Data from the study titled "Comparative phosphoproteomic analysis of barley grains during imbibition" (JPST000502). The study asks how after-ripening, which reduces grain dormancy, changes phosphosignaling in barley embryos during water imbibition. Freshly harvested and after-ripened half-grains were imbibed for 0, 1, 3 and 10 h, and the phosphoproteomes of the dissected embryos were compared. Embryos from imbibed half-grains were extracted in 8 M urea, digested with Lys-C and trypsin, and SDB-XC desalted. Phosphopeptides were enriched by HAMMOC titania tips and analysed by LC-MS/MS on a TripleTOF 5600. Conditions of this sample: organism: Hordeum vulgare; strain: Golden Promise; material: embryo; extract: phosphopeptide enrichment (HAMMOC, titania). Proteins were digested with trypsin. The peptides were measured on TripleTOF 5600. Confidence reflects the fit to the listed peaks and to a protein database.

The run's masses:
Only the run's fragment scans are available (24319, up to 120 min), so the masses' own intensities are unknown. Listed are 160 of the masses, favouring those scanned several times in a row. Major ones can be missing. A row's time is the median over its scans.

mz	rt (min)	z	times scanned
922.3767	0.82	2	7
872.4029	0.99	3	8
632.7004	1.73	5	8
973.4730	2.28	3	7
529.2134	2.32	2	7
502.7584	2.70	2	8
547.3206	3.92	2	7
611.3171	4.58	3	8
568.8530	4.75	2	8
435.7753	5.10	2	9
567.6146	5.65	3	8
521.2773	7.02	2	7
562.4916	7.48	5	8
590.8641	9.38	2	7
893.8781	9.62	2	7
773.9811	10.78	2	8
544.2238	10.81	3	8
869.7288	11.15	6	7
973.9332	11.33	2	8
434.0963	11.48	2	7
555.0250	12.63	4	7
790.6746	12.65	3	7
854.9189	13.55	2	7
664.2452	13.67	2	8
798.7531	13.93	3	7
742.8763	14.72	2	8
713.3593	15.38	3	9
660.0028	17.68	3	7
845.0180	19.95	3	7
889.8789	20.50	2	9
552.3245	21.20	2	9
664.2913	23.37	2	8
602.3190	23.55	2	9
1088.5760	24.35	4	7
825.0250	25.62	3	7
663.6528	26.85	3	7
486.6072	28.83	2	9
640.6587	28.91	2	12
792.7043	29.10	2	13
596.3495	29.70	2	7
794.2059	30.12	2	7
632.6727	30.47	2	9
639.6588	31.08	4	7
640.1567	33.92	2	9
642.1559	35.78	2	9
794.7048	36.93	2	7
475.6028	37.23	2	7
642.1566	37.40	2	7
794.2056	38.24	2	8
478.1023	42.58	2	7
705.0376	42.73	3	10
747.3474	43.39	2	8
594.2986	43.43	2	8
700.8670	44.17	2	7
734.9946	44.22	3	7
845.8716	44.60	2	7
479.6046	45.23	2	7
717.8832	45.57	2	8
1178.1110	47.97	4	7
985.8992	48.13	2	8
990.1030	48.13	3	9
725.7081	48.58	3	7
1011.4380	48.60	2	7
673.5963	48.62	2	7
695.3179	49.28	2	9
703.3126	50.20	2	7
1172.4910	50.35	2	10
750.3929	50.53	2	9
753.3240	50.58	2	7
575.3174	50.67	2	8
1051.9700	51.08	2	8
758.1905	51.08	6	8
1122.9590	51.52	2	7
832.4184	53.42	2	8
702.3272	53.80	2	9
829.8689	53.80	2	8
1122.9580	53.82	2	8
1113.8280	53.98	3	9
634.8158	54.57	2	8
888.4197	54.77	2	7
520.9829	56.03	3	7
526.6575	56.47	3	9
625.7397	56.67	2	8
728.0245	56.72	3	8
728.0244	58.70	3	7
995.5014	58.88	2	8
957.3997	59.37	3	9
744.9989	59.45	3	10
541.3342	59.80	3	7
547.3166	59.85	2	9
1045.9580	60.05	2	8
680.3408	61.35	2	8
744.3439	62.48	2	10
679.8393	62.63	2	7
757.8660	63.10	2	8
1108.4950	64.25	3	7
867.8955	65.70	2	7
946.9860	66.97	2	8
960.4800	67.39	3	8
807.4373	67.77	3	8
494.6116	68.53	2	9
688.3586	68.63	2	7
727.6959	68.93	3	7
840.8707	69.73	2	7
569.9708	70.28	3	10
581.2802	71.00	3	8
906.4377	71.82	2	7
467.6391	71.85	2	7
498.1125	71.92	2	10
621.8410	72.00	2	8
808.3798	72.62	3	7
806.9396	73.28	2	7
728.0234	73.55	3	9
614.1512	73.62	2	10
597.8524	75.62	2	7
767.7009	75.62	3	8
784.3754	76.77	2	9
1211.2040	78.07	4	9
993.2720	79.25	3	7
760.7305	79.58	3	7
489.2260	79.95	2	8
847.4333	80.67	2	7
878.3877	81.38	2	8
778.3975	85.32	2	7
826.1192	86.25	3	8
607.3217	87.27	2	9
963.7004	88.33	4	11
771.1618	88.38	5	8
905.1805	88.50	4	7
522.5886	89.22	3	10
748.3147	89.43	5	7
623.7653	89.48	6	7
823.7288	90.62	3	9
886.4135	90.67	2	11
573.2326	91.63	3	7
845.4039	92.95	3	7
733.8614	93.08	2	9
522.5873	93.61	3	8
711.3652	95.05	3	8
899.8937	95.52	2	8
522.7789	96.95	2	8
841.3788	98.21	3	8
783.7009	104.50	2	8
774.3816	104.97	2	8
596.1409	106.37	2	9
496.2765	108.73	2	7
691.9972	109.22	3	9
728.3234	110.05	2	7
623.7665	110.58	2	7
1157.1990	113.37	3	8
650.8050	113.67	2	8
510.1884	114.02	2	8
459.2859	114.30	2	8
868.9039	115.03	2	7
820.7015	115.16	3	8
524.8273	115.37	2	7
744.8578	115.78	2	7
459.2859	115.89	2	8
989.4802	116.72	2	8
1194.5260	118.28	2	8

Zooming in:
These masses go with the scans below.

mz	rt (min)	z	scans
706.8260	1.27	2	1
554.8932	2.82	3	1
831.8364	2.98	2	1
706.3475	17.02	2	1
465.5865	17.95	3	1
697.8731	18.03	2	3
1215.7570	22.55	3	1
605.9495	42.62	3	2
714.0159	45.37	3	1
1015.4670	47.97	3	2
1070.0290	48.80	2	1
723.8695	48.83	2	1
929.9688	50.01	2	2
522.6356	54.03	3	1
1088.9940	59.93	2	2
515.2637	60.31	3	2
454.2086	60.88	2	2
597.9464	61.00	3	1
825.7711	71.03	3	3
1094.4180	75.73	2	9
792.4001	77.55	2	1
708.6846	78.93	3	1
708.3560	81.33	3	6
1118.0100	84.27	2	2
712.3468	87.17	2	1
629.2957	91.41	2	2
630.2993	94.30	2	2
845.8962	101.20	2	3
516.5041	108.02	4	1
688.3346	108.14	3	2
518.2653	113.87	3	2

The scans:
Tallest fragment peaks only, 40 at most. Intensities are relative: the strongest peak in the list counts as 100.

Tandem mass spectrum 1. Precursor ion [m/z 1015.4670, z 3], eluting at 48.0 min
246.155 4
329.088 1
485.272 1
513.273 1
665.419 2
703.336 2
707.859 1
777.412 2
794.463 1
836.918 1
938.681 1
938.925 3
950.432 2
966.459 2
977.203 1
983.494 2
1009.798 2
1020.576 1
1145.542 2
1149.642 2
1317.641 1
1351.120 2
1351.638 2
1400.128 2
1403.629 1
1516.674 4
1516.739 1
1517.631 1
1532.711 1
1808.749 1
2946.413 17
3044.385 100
Annotation:
246.155,y2
703.336,y7
1145.542,y11
1403.629,y13
665.419,b6
794.463,b7
1020.576,b9
950.432,b16 2+
1400.128,b25 2+
836.918,b15-H3PO4 2+
1351.120,b25-H3PO4 2+
1009.798,parent-NH3 3+
3044.385,parent
Peptide candidates:
1. RRPLAAEPEEPVS[Phospho]EEEIEEAGGEVDAR, probability 90%

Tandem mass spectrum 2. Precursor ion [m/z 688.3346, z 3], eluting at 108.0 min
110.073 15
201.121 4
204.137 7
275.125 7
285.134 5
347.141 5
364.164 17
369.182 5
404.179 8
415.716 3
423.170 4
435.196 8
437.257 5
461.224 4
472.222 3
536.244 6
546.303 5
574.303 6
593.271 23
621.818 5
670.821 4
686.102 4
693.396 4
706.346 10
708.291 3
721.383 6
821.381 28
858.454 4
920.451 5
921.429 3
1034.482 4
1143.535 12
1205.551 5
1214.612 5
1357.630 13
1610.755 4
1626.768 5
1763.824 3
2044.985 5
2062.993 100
Annotation:
204.137,y2
364.164,y3
435.196,y4
536.244,y5
593.271,y6
706.346,y7
821.381,y8
920.451,y9
1034.482,y10
1205.551,y12
1626.768,y15
1763.824,y16
201.121,b2
437.257,b4
574.303,b5
721.383,b6
858.454,b7
1143.535,b10
621.818,b11 2+
1357.630,b12
347.141,y3-NH3
670.821,b12-NH3 2+
1610.755,b15-H2O
921.429,b17-H2O 2+
2062.993,parent
275.125,int HH
285.134,int HF
423.170,int HGNN
461.224,int SVHH
110.073,immonium H
Peptide candidates:
1. ISVHHFHGNNVDLGTAC[Carbamidomethyl]GK, probability 55%
2. VTVHHFHGNNVDLGTAC[Carbamidomethyl]GK, probability 45%
The evidence is split between these peptides.

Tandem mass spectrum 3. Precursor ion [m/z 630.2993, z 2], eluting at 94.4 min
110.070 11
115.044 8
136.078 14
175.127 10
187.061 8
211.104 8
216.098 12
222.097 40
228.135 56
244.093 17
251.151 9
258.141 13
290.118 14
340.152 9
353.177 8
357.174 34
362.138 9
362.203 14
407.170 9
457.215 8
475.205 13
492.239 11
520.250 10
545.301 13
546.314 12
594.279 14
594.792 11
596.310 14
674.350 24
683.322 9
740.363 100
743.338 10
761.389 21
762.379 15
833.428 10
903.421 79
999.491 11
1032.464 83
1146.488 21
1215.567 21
Annotation:
362.203,y3
596.310,y5
740.363,y7
903.421,y8
1032.464,y9
1146.488,y10
228.135,b2
357.174,b3
520.250,b4
258.141,y2-NH3
211.104,b2-NH3
340.152,b3-NH3
216.098,int SQ
244.093,int NE
136.078,immonium Y
Peptide candidates:
1. LNEYGSYASQK, probability 99%

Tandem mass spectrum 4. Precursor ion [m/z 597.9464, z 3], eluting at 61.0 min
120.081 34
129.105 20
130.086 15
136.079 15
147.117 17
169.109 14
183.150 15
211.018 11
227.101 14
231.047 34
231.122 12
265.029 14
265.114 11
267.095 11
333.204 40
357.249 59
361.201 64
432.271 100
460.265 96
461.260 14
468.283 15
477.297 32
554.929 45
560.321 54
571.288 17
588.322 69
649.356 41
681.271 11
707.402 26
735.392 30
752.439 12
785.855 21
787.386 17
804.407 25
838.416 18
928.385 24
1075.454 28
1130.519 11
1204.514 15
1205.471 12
Annotation:
357.249,y3
649.356,y5
1204.514,y7
361.201,b3
460.265,b4
588.322,b5
735.392,b6
130.086,y1-NH3
468.283,y4-H2O
333.204,a3
432.271,a4
707.402,a6
227.101,int EP
120.081,immonium F
Peptide candidates:
1. RGFVQFC[Glutathione]YEPIK, probability 90%

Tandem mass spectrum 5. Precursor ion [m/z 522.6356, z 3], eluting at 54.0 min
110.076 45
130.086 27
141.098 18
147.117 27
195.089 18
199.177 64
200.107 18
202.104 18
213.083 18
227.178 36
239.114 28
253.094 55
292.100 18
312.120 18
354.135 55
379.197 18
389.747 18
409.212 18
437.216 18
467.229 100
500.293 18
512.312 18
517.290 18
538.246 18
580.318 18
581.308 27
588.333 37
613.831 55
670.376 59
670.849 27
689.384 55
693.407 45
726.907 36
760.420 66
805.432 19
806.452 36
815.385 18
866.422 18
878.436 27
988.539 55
Annotation:
517.290,y4
588.333,y5
689.384,y6
760.420,y7
988.539,y9
613.831,y11 2+
670.376,y12 2+
726.907,y13 2+
227.178,b2
693.407,b6
130.086,y1-NH3
580.318,b11-H2O 2+
199.177,a2
239.114,int TH
253.094,int HD
437.216,int HDLA
467.229,int LTHD
Peptide candidates:
1. LLLTHDLATAQELK, probability 99%

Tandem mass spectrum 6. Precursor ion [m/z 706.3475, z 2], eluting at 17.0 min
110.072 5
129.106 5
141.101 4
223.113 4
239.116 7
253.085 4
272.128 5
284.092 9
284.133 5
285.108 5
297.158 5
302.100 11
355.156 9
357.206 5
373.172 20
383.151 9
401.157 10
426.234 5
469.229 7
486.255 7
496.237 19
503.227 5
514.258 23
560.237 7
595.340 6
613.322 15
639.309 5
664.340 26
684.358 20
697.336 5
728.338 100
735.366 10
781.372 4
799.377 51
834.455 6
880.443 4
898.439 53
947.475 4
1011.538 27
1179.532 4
Annotation:
503.227,y4
728.338,y7
799.377,y8
898.439,y9
1011.538,y10
302.100,b3
514.258,b5
613.322,b6
684.358,b7
239.116,y2-CH4SO
664.340,y7-CH4SO
781.372,y8-H2O
834.455,y9-CH4SO
880.443,y9-H2O
284.092,b3-H2O
383.151,b4-H2O
496.237,b5-H2O
486.255,a5
697.336,parent-H2O 2+
297.158,int APAG
426.234,int PAGSI
110.072,immonium H
Peptide candidates:
1. EGDVIVAPAGSIM[Oxidation]H, probability 90%

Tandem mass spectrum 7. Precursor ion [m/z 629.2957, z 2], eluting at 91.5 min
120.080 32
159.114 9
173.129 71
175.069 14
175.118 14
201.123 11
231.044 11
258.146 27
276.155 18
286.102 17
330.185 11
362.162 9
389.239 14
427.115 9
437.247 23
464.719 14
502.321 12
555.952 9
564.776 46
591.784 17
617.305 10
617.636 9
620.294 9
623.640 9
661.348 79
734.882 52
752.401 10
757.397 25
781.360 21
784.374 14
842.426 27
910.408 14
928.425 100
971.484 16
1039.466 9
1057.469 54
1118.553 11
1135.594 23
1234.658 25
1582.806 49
Annotation:
276.155,y2
389.239,y3
502.321,y4
910.408,y5
1057.469,y6
201.123,b2
258.146,y2-H2O
1039.466,y6-H2O
173.129,a2
620.294,parent-H2O 2+
120.080,immonium F
Peptide candidates:
1. SIFC[Glutathione]IIEK, probability 45%
2. SIFC[Glutathione]ILEK, probability 45%
Leucine and isoleucine cannot be told apart here.

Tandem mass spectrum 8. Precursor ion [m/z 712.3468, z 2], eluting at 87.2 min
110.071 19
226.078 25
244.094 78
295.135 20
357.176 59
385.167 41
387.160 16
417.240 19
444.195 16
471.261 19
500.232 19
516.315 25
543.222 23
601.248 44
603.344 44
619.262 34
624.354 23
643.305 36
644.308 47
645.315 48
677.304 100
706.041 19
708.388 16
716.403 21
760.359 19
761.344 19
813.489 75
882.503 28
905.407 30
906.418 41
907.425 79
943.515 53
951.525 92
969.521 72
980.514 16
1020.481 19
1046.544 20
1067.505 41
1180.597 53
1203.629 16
Annotation:
417.240,y3
516.315,y4
603.344,y5
813.489,y7
1067.505,y9
1180.597,y10
244.094,b2
357.176,b3
882.503,y8-H3PO4
969.521,y9-H3PO4
226.078,b2-H2O
Peptide candidates:
1. NEISS[Phospho]PISVLER, probability 98%

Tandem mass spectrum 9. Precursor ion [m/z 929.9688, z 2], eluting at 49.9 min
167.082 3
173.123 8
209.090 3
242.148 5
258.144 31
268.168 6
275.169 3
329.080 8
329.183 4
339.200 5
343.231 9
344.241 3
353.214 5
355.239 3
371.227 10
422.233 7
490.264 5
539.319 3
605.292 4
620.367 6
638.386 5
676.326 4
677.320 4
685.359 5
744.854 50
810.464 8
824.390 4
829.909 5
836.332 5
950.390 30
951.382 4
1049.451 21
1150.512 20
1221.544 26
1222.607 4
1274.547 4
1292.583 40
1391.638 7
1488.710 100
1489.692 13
Annotation:
275.169,y3
490.264,y5
605.292,y6
676.326,y7
950.390,y9
1049.451,y10
1150.512,y11
1221.544,y12
1292.583,y13
1391.638,y14
1488.710,y15
744.854,y15 2+
829.909,y17 2+
258.144,b3
371.227,b4
638.386,b7
810.464,b9
353.214,b4-H2O
620.367,b7-H2O
343.231,a4
242.148,int VAA
339.200,int PVAA
539.319,int PVAATV
Peptide candidates:
1. SLGLPVAATVNC[Carbamidomethyl]ADNTGAK, probability 99%

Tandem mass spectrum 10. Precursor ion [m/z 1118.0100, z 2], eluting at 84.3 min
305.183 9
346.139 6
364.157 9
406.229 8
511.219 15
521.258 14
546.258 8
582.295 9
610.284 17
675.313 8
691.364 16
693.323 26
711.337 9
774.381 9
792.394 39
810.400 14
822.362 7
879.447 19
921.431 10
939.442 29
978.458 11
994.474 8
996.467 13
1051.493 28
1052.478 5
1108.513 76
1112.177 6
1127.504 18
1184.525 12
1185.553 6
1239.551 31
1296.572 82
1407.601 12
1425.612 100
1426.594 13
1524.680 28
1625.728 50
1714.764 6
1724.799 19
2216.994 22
Annotation:
305.183,y3
406.229,y4
521.258,y5
691.364,y7
879.447,y9
994.474,y10
1051.493,y11
1108.513,y12
1239.551,y13
1296.572,y14
1425.612,y15
1524.680,y16
1625.728,y17
1724.799,y18
364.157,b3
511.219,b4
610.284,b5
711.337,b6
810.400,b7
939.442,b8
996.467,b9
1127.504,b10
1184.525,b11
1714.764,b17
1407.601,y15-H2O
346.139,b3-H2O
693.323,b6-H2O
921.431,b8-H2O
978.458,b9-H2O
582.295,a5
Peptide candidates:
1. EAYFVTVEGMGGDSTGLDTSAK, probability 99%

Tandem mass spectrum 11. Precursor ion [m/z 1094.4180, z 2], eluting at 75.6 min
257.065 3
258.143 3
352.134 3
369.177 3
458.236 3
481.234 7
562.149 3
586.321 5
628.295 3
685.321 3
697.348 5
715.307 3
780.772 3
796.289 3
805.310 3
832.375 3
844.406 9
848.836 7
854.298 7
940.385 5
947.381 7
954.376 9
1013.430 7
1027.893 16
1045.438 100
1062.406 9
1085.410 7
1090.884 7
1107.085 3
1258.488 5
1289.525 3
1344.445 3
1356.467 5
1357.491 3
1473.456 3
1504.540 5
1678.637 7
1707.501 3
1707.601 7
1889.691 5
Annotation:
481.234,y4
628.295,y5
685.321,y6
947.381,y8
1062.406,y9
1344.445,y11
1473.456,y12
258.143,b2
586.321,b5
844.406,b7
1356.467,b11
780.772,b13 2+
1707.601,b14
854.298,b14 2+
954.376,b16 2+
1027.893,b17 2+
1504.540,y13-H3PO4
369.177,b3-H2O
697.348,b6-H2O
1258.488,b11-H3PO4
805.310,b14-H3PO4 2+
848.836,b15-H3PO4 2+
1889.691,b16-H2O
1045.438,parent-H3PO4 2+
1085.410,parent-H2O 2+
352.134,int M[Oxidation]GF
Peptide candidates:
1. KEEAKEES[Phospho]DDDM[Oxidation]GFSLFD, probability 99%

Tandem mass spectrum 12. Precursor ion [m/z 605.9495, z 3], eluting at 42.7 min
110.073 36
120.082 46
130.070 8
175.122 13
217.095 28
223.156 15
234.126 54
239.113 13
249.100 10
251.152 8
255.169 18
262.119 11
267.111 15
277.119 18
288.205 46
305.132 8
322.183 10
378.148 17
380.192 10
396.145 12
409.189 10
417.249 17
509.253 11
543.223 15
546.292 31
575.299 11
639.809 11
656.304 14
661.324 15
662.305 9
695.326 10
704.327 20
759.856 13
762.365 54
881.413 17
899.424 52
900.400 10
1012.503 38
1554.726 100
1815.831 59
Annotation:
175.122,y1
288.205,y2
417.249,y3
546.292,y4
661.324,y5
762.365,y6
899.424,y7
1012.503,y8
639.809,y10 2+
704.327,y11 2+
1554.726,y12
262.119,b2
409.189,b3
881.413,y7-H2O
695.326,y11-H2O 2+
900.400,b7-NH3
234.126,a2
1815.831,parent
223.156,int HL-CO
239.113,int HT
249.100,int EH-H2O
251.152,int HL
267.111,int EH
277.119,int FE
380.192,int EHL
543.223,int FEEH
110.073,immonium H
120.082,immonium F
Peptide candidates:
1. NFFEEHLHTDEEIR, probability 99%

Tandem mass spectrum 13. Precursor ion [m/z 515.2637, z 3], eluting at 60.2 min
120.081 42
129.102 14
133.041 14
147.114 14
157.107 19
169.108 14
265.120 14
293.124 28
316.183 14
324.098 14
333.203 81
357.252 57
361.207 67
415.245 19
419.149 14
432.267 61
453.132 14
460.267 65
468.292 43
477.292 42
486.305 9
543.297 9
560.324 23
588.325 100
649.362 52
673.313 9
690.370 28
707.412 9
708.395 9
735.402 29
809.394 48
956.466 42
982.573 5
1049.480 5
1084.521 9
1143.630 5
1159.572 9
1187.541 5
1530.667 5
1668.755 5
Compared with scan 4, this peptide measures about 248.05 Da lighter. Recurring here: that scan's b3, b4, b5, b6, y3 and y5. Shifted by that mass: scan 4's y7 to 956.466.
Annotation:
147.114,y1
357.252,y3
649.362,y5
809.394,y6
956.466,y7
1084.521,y8
361.207,b3
460.267,b4
588.325,b5
735.402,b6
1187.541,b9
129.102,y1-H2O
468.292,y4-H2O
316.183,y5-H2O 2+
333.203,a3
120.081,immonium F
Peptide candidates:
1. RGFVQFC[Carbamidomethyl]YEPIK, probability 99%

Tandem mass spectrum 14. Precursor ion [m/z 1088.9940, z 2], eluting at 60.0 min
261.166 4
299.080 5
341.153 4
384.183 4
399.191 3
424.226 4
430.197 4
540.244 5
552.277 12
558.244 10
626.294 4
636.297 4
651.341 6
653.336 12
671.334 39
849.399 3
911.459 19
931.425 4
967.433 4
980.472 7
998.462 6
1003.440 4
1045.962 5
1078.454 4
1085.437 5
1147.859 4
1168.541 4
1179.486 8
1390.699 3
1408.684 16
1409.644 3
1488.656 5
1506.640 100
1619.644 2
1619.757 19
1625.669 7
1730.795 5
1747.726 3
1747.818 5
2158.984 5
Annotation:
424.226,y3
552.277,y4
651.341,y5
911.459,y7
1078.454,y8
1179.486,y9
1506.640,y12
1619.757,y13
1747.818,y14
967.433,y16 2+
430.197,b5
558.244,b6
671.334,b7
998.462,b10
1625.669,b15
1408.684,y12-H3PO4
1488.656,y12-H2O
1730.795,y14-NH3
540.244,b6-H2O
653.336,b7-H2O
980.472,b10-H2O
1168.541,b12-H3PO4
Peptide candidates:
1. AGDSVQLPTETS[Phospho]PYVQYNK, probability 99%

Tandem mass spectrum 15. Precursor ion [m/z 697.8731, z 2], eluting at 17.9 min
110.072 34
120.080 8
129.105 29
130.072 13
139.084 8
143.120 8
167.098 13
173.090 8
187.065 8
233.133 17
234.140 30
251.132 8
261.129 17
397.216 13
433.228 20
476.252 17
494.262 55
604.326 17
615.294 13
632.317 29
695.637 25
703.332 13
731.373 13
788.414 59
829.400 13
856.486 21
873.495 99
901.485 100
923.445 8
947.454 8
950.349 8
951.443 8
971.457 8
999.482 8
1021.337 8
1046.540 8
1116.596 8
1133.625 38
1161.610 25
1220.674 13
Annotation:
234.140,y2
397.216,y3
494.262,y4
433.228,b3
632.317,b5
731.373,b6
788.414,b7
901.485,b8
1161.610,b10
476.252,y4-H2O
615.294,b5-NH3
604.326,a5
873.495,a8
120.080,immonium F
Peptide candidates:
1. RFEQAVGLPYSK, probability 99%

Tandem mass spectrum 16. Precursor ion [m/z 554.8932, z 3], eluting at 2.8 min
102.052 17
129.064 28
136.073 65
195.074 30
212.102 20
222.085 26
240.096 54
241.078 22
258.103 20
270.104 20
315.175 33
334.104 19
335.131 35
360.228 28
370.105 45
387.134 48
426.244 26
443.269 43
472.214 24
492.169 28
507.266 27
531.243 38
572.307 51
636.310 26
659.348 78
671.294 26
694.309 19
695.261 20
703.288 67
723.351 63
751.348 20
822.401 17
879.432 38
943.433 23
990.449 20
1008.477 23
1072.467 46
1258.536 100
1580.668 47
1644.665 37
Annotation:
360.228,y3
507.266,y4
636.310,y5
723.351,y6
943.433,y8
472.214,y8 2+
1072.467,y9
1258.536,y11
703.288,y12 2+
258.103,b2
443.269,y4-CH4SO
659.348,y6-CH4SO
822.401,y7-CH4SO
879.432,y8-CH4SO
240.096,b2-H2O
241.078,b2-NH3
387.134,b3-H2O
334.104,int M[Oxidation]GE
136.073,immonium Y
Peptide candidates:
1. EQM[Oxidation]GEEGYSEM[Oxidation]GRK, probability 99%

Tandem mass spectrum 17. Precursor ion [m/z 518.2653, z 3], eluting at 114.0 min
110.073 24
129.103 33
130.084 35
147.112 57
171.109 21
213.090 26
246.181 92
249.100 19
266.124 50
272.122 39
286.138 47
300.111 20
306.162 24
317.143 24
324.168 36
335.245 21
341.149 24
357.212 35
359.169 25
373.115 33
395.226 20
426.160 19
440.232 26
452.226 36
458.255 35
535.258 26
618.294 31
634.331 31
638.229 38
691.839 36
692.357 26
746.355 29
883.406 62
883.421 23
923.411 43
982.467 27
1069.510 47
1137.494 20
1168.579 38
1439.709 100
Annotation:
147.112,y1
246.181,y2
458.255,y4
618.294,y5
746.355,y6
883.406,y7
982.467,y8
1069.510,y9
535.258,y9 2+
1168.579,y10
634.331,y11 2+
691.839,y12 2+
1439.709,y13
286.138,b3
129.103,y1-H2O
130.084,y1-NH3
266.124,int HQ
272.122,int GDV
324.168,int SVH
373.115,int C[Carbamidomethyl]PD
452.226,int SVHQ
110.073,immonium H
Peptide candidates:
1. LGDVVSVHQC[Carbamidomethyl]PDVK, probability 99%

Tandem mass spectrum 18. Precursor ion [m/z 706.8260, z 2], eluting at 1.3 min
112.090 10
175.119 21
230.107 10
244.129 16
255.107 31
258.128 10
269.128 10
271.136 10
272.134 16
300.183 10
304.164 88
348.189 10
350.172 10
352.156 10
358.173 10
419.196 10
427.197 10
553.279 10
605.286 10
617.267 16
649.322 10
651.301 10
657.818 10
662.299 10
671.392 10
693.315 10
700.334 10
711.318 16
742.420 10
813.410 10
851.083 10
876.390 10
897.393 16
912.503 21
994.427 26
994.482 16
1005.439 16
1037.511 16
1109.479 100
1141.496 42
Annotation:
175.119,y1
304.164,y2
419.196,y3
897.393,y7
1141.496,y9
649.322,y10 2+
272.134,b2
994.482,b8
1109.479,b9
255.107,b2-NH3
352.156,b3-NH3
662.299,b5-NH3
Peptide candidates:
1. DRPFYVTDDER, probability 99%

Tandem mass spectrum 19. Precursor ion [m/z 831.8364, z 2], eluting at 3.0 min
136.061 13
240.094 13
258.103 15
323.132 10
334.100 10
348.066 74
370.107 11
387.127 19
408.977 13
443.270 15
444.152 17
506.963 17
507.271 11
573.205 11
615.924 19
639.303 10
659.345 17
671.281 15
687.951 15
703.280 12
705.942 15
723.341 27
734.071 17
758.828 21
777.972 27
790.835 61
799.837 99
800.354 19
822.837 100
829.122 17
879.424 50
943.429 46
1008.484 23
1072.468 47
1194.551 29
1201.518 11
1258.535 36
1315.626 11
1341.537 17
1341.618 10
Same neutral mass as scan 16, at another charge and at about the same time. Shared peaks include that scan's b2, y4, y6, y8, y9, y11 and y12 2+.
Annotation:
507.271,y4
723.341,y6
943.429,y8
1072.468,y9
1201.518,y10
1258.535,y11
703.280,y12 2+
258.103,b2
443.270,y4-CH4SO
659.345,y6-CH4SO
879.424,y8-CH4SO
240.094,b2-H2O
387.127,b3-H2O
444.152,b4-H2O
573.205,b5-H2O
799.837,parent-CH4SO 2+
822.837,parent-H2O 2+
Peptide candidates:
1. EQM[Oxidation]GEEGYSEM[Oxidation]GRK, probability 99%

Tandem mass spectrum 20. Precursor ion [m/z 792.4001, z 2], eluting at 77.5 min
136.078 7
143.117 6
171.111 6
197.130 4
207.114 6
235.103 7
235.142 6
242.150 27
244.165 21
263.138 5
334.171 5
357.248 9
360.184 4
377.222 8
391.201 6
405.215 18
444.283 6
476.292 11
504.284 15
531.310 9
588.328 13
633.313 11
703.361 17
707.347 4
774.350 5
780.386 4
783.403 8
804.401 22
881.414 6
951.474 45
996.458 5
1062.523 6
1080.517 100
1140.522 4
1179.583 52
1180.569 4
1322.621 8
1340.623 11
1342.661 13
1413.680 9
Annotation:
244.165,y2
357.248,y3
444.283,y4
531.310,y5
588.328,y6
703.361,y7
804.401,y8
951.474,y9
1080.517,y10
1179.583,y11
1342.661,y12
1413.680,y13
707.347,y13 2+
171.111,b2
242.150,b3
405.215,b4
504.284,b5
633.313,b6
780.386,b7
996.458,b9
1140.522,b11
1340.623,b13
1062.523,y10-H2O
1322.621,b13-H2O
143.117,a2
783.403,parent-H2O 2+
235.142,int YV-CO
263.138,int YV
136.078,immonium Y
Peptide candidates:
1. GIAYVEFTDGSSLPK, probability 99%

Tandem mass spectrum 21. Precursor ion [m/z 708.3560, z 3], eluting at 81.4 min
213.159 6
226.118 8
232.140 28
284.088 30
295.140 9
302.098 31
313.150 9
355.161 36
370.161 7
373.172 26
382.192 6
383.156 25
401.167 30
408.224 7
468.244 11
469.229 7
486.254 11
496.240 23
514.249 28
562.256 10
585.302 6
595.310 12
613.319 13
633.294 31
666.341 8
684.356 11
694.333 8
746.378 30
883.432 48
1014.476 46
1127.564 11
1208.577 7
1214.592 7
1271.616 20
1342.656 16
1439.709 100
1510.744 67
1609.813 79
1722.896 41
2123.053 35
Relative to scan 6, the neutral mass is about 711.37 Da heavier. The peaks in common include that scan's b3, b5, b6 and b7. Shifted by that mass: scan 6's y4 to 1214.592 (y11 here), y7 to 1439.709 (y14 here), y8 to 1510.744 (y15 here), y9 to 1609.813 (y16 here), y10 to 1722.896 (y17 here).
Annotation:
232.140,y2
562.256,y5
633.294,y6
746.378,y7
883.432,y8
1014.476,y9
1127.564,y10
1214.592,y11
1271.616,y12
1342.656,y13
1439.709,y14
1510.744,y15
1609.813,y16
1722.896,y17
302.098,b3
401.167,b4
514.249,b5
613.319,b6
684.356,b7
284.088,b3-H2O
383.156,b4-H2O
496.240,b5-H2O
595.310,b6-H2O
666.341,b7-H2O
373.172,a4
486.254,a5
2123.053,parent
213.159,int VI
226.118,int PAG
313.150,int PAGS
382.192,int IMH
Peptide candidates:
1. EGDVIVAPAGSIMHLANTDGR, probability 99%

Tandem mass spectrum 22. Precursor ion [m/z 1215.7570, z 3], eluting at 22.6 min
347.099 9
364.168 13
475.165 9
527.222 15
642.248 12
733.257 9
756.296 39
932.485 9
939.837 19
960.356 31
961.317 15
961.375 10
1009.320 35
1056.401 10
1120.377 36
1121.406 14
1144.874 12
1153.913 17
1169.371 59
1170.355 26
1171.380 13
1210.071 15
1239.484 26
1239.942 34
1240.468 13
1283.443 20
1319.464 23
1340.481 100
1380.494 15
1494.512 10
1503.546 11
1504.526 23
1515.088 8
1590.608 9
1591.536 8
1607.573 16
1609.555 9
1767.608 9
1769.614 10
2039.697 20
Annotation:
364.168,y3
527.222,y4
642.248,y5
756.296,y7
960.356,y9
1120.377,y10
1283.443,y11
1340.481,y12
1503.546,y13
939.837,y16 2+
347.099,b3
475.165,b4
733.257,b7
1009.320,b9
1169.371,b10
1494.512,b13
1607.573,b14
1767.608,b15
1210.071,parent-NH3 3+
Peptide candidates:
1. C[Carbamidomethyl]GEQGSNM[Oxidation]EC[Carbamidomethyl]PNNLC[Carbamidomethyl]C[Carbamidomethyl]SQYGYC[Carbamidomethyl]GM[Oxidation]GGDYC[Carbamidomethyl]GK, probability 99%

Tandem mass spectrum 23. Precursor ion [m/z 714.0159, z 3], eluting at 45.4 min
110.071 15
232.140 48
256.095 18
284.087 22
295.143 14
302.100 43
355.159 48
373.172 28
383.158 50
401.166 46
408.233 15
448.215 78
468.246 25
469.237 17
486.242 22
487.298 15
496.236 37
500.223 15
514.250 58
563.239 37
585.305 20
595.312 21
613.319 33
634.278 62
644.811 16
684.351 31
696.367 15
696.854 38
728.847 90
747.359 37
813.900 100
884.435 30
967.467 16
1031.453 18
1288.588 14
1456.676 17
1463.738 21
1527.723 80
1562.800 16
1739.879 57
Compared with scan 21, the neutral mass is about 16.98 Da heavier. Shared peaks include scan 21's b3, b4, b5, b6, b7 and y2. Shifted by that mass: scan 21's y9 to 1031.453, y12 to 1288.588, y14 to 1456.676, y15 to 1527.723, y17 to 1739.879.
Annotation:
232.140,y2
448.215,y4
563.239,y5
634.278,y6
747.359,y7
884.435,y8
1031.453,y9
1288.588,y12
644.811,y12 2+
1456.676,y14
728.847,y14 2+
1527.723,y15
813.900,y16 2+
1739.879,y17
302.100,b3
401.166,b4
514.250,b5
613.319,b6
684.351,b7
1562.800,y16-CH4SO
284.087,b3-H2O
383.158,b4-H2O
496.236,b5-H2O
595.312,b6-H2O
373.172,a4
110.071,immonium H
Peptide candidates:
1. EGDVIVAPAGSIM[Oxidation]HLAN[Deamidated]TDGR, probability 98%

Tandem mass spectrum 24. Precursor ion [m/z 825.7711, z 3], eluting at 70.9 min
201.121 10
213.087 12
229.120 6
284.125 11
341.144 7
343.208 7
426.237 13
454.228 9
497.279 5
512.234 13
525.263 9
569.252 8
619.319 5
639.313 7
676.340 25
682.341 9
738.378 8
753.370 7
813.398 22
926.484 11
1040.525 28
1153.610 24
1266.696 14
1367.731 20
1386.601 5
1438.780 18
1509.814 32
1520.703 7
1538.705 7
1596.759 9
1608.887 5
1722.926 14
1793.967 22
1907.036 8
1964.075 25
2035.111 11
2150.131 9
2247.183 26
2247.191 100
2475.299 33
Annotation:
343.208,y3
619.319,y5
676.340,y6
813.398,y7
926.484,y8
1040.525,y9
1153.610,y10
1266.696,y11
1367.731,y12
1438.780,y13
1509.814,y14
1608.887,y15
1722.926,y16
1793.967,y17
1907.036,y18
1964.075,y19
2035.111,y20
2150.131,y21
2247.191,y22
229.120,b2
512.234,b5
569.252,b6
682.341,b7
753.370,b8
201.121,a2
2475.299,parent
213.087,int PD
284.125,int PDA
341.144,int PDAG
454.228,int PDAGL
525.263,int PDAGLA
Peptide candidates:
1. DLPDAGLANVAATLINLHGFEAPR, probability 99%

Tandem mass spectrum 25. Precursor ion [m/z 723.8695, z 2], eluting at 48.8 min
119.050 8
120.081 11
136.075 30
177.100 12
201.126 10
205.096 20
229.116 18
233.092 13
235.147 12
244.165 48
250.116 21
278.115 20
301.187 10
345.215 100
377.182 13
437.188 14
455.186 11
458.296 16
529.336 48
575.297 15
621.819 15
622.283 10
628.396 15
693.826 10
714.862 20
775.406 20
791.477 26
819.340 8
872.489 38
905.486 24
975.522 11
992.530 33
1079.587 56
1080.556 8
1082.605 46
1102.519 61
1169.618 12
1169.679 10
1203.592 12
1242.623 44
Annotation:
244.165,y2
345.215,y3
458.296,y4
529.336,y5
628.396,y6
791.477,y7
992.530,y9
1079.587,y10
1242.623,y11
621.819,y11 2+
205.096,b2
455.186,b4
819.340,b7
1102.519,b10
975.522,y9-NH3
437.188,b4-H2O
177.100,a2
714.862,parent-H2O 2+
250.116,int NY-CO
278.115,int NY
377.182,int NYV
120.081,immonium F
136.075,immonium Y
Peptide candidates:
1. GFYSSNYVAITPK, probability 99%

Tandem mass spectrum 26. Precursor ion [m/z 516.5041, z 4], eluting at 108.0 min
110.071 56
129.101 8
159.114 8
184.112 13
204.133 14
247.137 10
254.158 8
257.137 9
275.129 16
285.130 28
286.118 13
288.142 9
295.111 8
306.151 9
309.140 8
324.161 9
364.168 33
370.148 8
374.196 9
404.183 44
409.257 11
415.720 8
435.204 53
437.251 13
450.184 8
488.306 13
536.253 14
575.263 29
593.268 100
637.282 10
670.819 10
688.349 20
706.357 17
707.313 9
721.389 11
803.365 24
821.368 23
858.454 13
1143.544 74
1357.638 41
Annotation:
204.133,y2
364.168,y3
435.204,y4
536.253,y5
593.268,y6
706.357,y7
821.368,y8
437.251,b4
721.389,b6
858.454,b7
1143.544,b10
1357.638,b12
129.101,y1-H2O
575.263,y6-H2O
688.349,y7-H2O
803.365,y8-H2O
670.819,b12-NH3 2+
409.257,a4
374.196,int VHH
110.071,immonium H
Peptide candidates:
1. VTVHHFHGNNVDLGTAC[Carbamidomethyl]GK, probability 85%

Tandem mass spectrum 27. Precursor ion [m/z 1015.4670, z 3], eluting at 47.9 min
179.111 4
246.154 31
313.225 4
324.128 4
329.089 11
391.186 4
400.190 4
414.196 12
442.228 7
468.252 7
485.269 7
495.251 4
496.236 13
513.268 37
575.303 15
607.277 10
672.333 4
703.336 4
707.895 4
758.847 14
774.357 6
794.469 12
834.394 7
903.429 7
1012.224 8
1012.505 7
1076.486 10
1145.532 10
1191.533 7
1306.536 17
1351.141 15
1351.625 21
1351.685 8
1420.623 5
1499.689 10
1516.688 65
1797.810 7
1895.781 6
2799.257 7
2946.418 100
The same precursor as scan 1 and at about the same time. Recurring here: scan 1's b7, y2, y7 and y11.
Annotation:
246.154,y2
703.336,y7
903.429,y9
1145.532,y11
1895.781,y17
794.469,b7
575.303,b10 2+
2799.257,b25
1797.810,y17-H3PO4
1191.533,b21-NH3 2+
1351.141,b25-H3PO4 2+
Peptide candidates:
1. RRPLAAEPEEPVS[Phospho]EEEIEEAGGEVDAR, probability 60%

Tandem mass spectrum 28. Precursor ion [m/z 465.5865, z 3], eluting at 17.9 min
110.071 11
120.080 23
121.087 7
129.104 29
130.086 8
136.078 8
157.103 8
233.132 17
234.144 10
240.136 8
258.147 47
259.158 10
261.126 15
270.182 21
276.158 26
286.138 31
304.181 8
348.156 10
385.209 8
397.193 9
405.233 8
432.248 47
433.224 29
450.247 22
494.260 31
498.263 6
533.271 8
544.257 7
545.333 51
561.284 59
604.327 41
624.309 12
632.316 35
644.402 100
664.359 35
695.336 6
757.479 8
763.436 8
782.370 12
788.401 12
The same neutral mass as scan 15, in a different charge state and at about the same time. Recurring here: scan 15's b3, b5, b7, y2 and y4.
Annotation:
234.144,y2
494.260,y4
664.359,y6
763.436,y7
304.181,b2
433.224,b3
561.284,b4
632.316,b5
788.401,b7
129.104,y1-H2O
130.086,y1-NH3
544.257,b4-NH3
405.233,a3
270.182,int VGL
348.156,int PYS
120.080,immonium F
136.078,immonium Y
Peptide candidates:
1. RFEQAVGLPYSK, probability 99%

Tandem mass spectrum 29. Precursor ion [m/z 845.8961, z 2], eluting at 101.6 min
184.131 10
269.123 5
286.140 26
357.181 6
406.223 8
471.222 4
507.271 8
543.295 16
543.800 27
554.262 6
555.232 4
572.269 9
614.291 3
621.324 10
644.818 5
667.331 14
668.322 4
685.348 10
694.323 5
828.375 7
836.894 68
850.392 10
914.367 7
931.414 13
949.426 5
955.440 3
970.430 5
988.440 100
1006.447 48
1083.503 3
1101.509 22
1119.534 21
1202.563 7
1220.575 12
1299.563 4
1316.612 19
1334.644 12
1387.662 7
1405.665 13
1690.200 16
Annotation: nothing assigned
Peptide candidates: unknown

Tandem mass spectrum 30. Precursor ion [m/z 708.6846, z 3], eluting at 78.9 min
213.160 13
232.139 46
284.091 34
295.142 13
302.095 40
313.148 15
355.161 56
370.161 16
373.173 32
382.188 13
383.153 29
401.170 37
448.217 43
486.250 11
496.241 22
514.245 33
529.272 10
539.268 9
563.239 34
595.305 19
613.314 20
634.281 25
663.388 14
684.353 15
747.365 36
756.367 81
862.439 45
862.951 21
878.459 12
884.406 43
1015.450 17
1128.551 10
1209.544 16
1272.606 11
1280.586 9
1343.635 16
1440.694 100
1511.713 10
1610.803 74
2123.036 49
Relative to scan 21, this peptide measures about 0.99 Da heavier. Shared peaks include that scan's b3, b4, b5, b6, b7 and y2. Moved by the same mass: that scan's y5 to 563.239, y6 to 634.281, y7 to 747.365, y8 to 884.406, y9 to 1015.450.
Annotation:
232.139,y2
448.217,y4
563.239,y5
634.281,y6
747.365,y7
884.406,y8
1015.450,y9
1128.551,y10
1272.606,y12
1343.635,y13
1440.694,y14
1511.713,y15
756.367,y15 2+
1610.803,y16
862.439,y17 2+
302.095,b3
401.170,b4
514.245,b5
613.314,b6
684.353,b7
284.091,b3-H2O
383.153,b4-H2O
496.241,b5-H2O
595.305,b6-H2O
373.173,a4
213.160,int VI
313.148,int PAGS
382.188,int IMH
Peptide candidates:
1. EGDVIVAPAGSIMHLAN[Deamidated]TDGR, probability 99%

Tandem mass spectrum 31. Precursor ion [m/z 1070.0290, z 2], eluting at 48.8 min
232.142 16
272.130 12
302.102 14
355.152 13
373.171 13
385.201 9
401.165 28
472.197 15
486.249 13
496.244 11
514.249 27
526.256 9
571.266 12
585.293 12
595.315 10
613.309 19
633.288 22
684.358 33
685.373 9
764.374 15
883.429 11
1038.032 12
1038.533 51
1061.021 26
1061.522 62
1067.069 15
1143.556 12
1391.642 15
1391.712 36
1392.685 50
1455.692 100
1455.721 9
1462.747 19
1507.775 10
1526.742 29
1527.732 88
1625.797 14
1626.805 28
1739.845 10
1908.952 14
Compared with scan 23, the neutral mass is about 0.98 Da lighter. Recurring here: scan 23's b3, b4, b5, b6, b7 and y2. Shifted by that mass: that scan's y6 to 633.288, y14 to 1455.692, y15 to 1526.742.
Annotation:
232.142,y2
633.288,y6
883.429,y8
1143.556,y10
1455.692,y14
1526.742,y15
1625.797,y16
302.102,b3
401.165,b4
514.249,b5
613.309,b6
684.358,b7
496.244,b5-H2O
595.315,b6-H2O
373.171,a4
1038.032,parent-CH4SO 2+
1061.021,parent-H2O 2+
1061.522,parent-NH3 2+
1626.805,y16 isotope
Peptide candidates:
1. EGDVIVAPAGSIM[Oxidation]HLANTDGR, probability 90%

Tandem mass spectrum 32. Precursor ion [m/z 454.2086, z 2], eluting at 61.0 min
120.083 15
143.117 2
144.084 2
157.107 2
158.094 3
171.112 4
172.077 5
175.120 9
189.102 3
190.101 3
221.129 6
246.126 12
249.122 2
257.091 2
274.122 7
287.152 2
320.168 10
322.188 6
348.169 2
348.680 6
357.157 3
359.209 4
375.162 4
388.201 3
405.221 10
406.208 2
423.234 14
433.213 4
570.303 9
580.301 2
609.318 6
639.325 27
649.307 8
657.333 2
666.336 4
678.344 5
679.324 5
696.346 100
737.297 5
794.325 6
Annotation:
175.120,y1
322.188,y2
423.234,y3
570.303,y4
737.297,y5
794.325,y6
171.112,b2
157.107,y1-H2O
158.094,y1-NH3
406.208,y3-NH3
639.325,y5-H3PO4
320.168,y5-H3PO4 2+
696.346,y6-H3PO4
348.680,y6-H3PO4 2+
143.117,a2
405.221,parent-H3PO4 2+
221.129,int FT-CO
249.122,int FT
120.083,immonium F
Peptide candidates:
1. LGS[Phospho]FTFR, probability 99%

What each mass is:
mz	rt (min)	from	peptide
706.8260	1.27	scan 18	DRPFYVTDDER
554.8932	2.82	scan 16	EQM[Oxidation]GEEGYSEM[Oxidation]GRK
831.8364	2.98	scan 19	EQM[Oxidation]GEEGYSEM[Oxidation]GRK
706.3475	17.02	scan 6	EGDVIVAPAGSIM[Oxidation]H
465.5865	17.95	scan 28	RFEQAVGLPYSK
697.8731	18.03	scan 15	RFEQAVGLPYSK
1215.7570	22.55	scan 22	C[Carbamidomethyl]GEQGSNM[Oxidation]EC[Carbamidomethyl]PNNLC[Carbamidomethyl]C[Carbamidomethyl]SQYGYC[Carbamidomethyl]GM[Oxidation]GGDYC[Carbamidomethyl]GK
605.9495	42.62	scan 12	NFFEEHLHTDEEIR
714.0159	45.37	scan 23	EGDVIVAPAGSIM[Oxidation]HLAN[Deamidated]TDGR
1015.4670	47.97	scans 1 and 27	RRPLAAEPEEPVS[Phospho]EEEIEEAGGEVDAR
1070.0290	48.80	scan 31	EGDVIVAPAGSIM[Oxidation]HLANTDGR
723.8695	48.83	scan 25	GFYSSNYVAITPK
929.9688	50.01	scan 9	SLGLPVAATVNC[Carbamidomethyl]ADNTGAK
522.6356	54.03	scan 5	LLLTHDLATAQELK
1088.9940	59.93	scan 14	AGDSVQLPTETS[Phospho]PYVQYNK
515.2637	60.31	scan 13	RGFVQFC[Carbamidomethyl]YEPIK
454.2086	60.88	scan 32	LGS[Phospho]FTFR
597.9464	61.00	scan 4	RGFVQFC[Glutathione]YEPIK
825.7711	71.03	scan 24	DLPDAGLANVAATLINLHGFEAPR
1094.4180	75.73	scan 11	KEEAKEES[Phospho]DDDM[Oxidation]GFSLFD
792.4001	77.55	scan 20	GIAYVEFTDGSSLPK
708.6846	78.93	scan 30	EGDVIVAPAGSIMHLAN[Deamidated]TDGR
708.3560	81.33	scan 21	EGDVIVAPAGSIMHLANTDGR
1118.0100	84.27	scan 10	EAYFVTVEGMGGDSTGLDTSAK
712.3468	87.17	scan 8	NEISS[Phospho]PISVLER
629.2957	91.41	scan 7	SIFC[Glutathione]IIEK (I or L uncertain)
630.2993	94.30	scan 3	LNEYGSYASQK
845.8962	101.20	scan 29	not assigned
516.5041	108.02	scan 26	VTVHHFHGNNVDLGTAC[Carbamidomethyl]GK
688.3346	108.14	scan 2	ISVHHFHGNNVDLGTAC[Carbamidomethyl]GK (uncertain)
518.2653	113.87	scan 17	LGDVVSVHQC[Carbamidomethyl]PDVK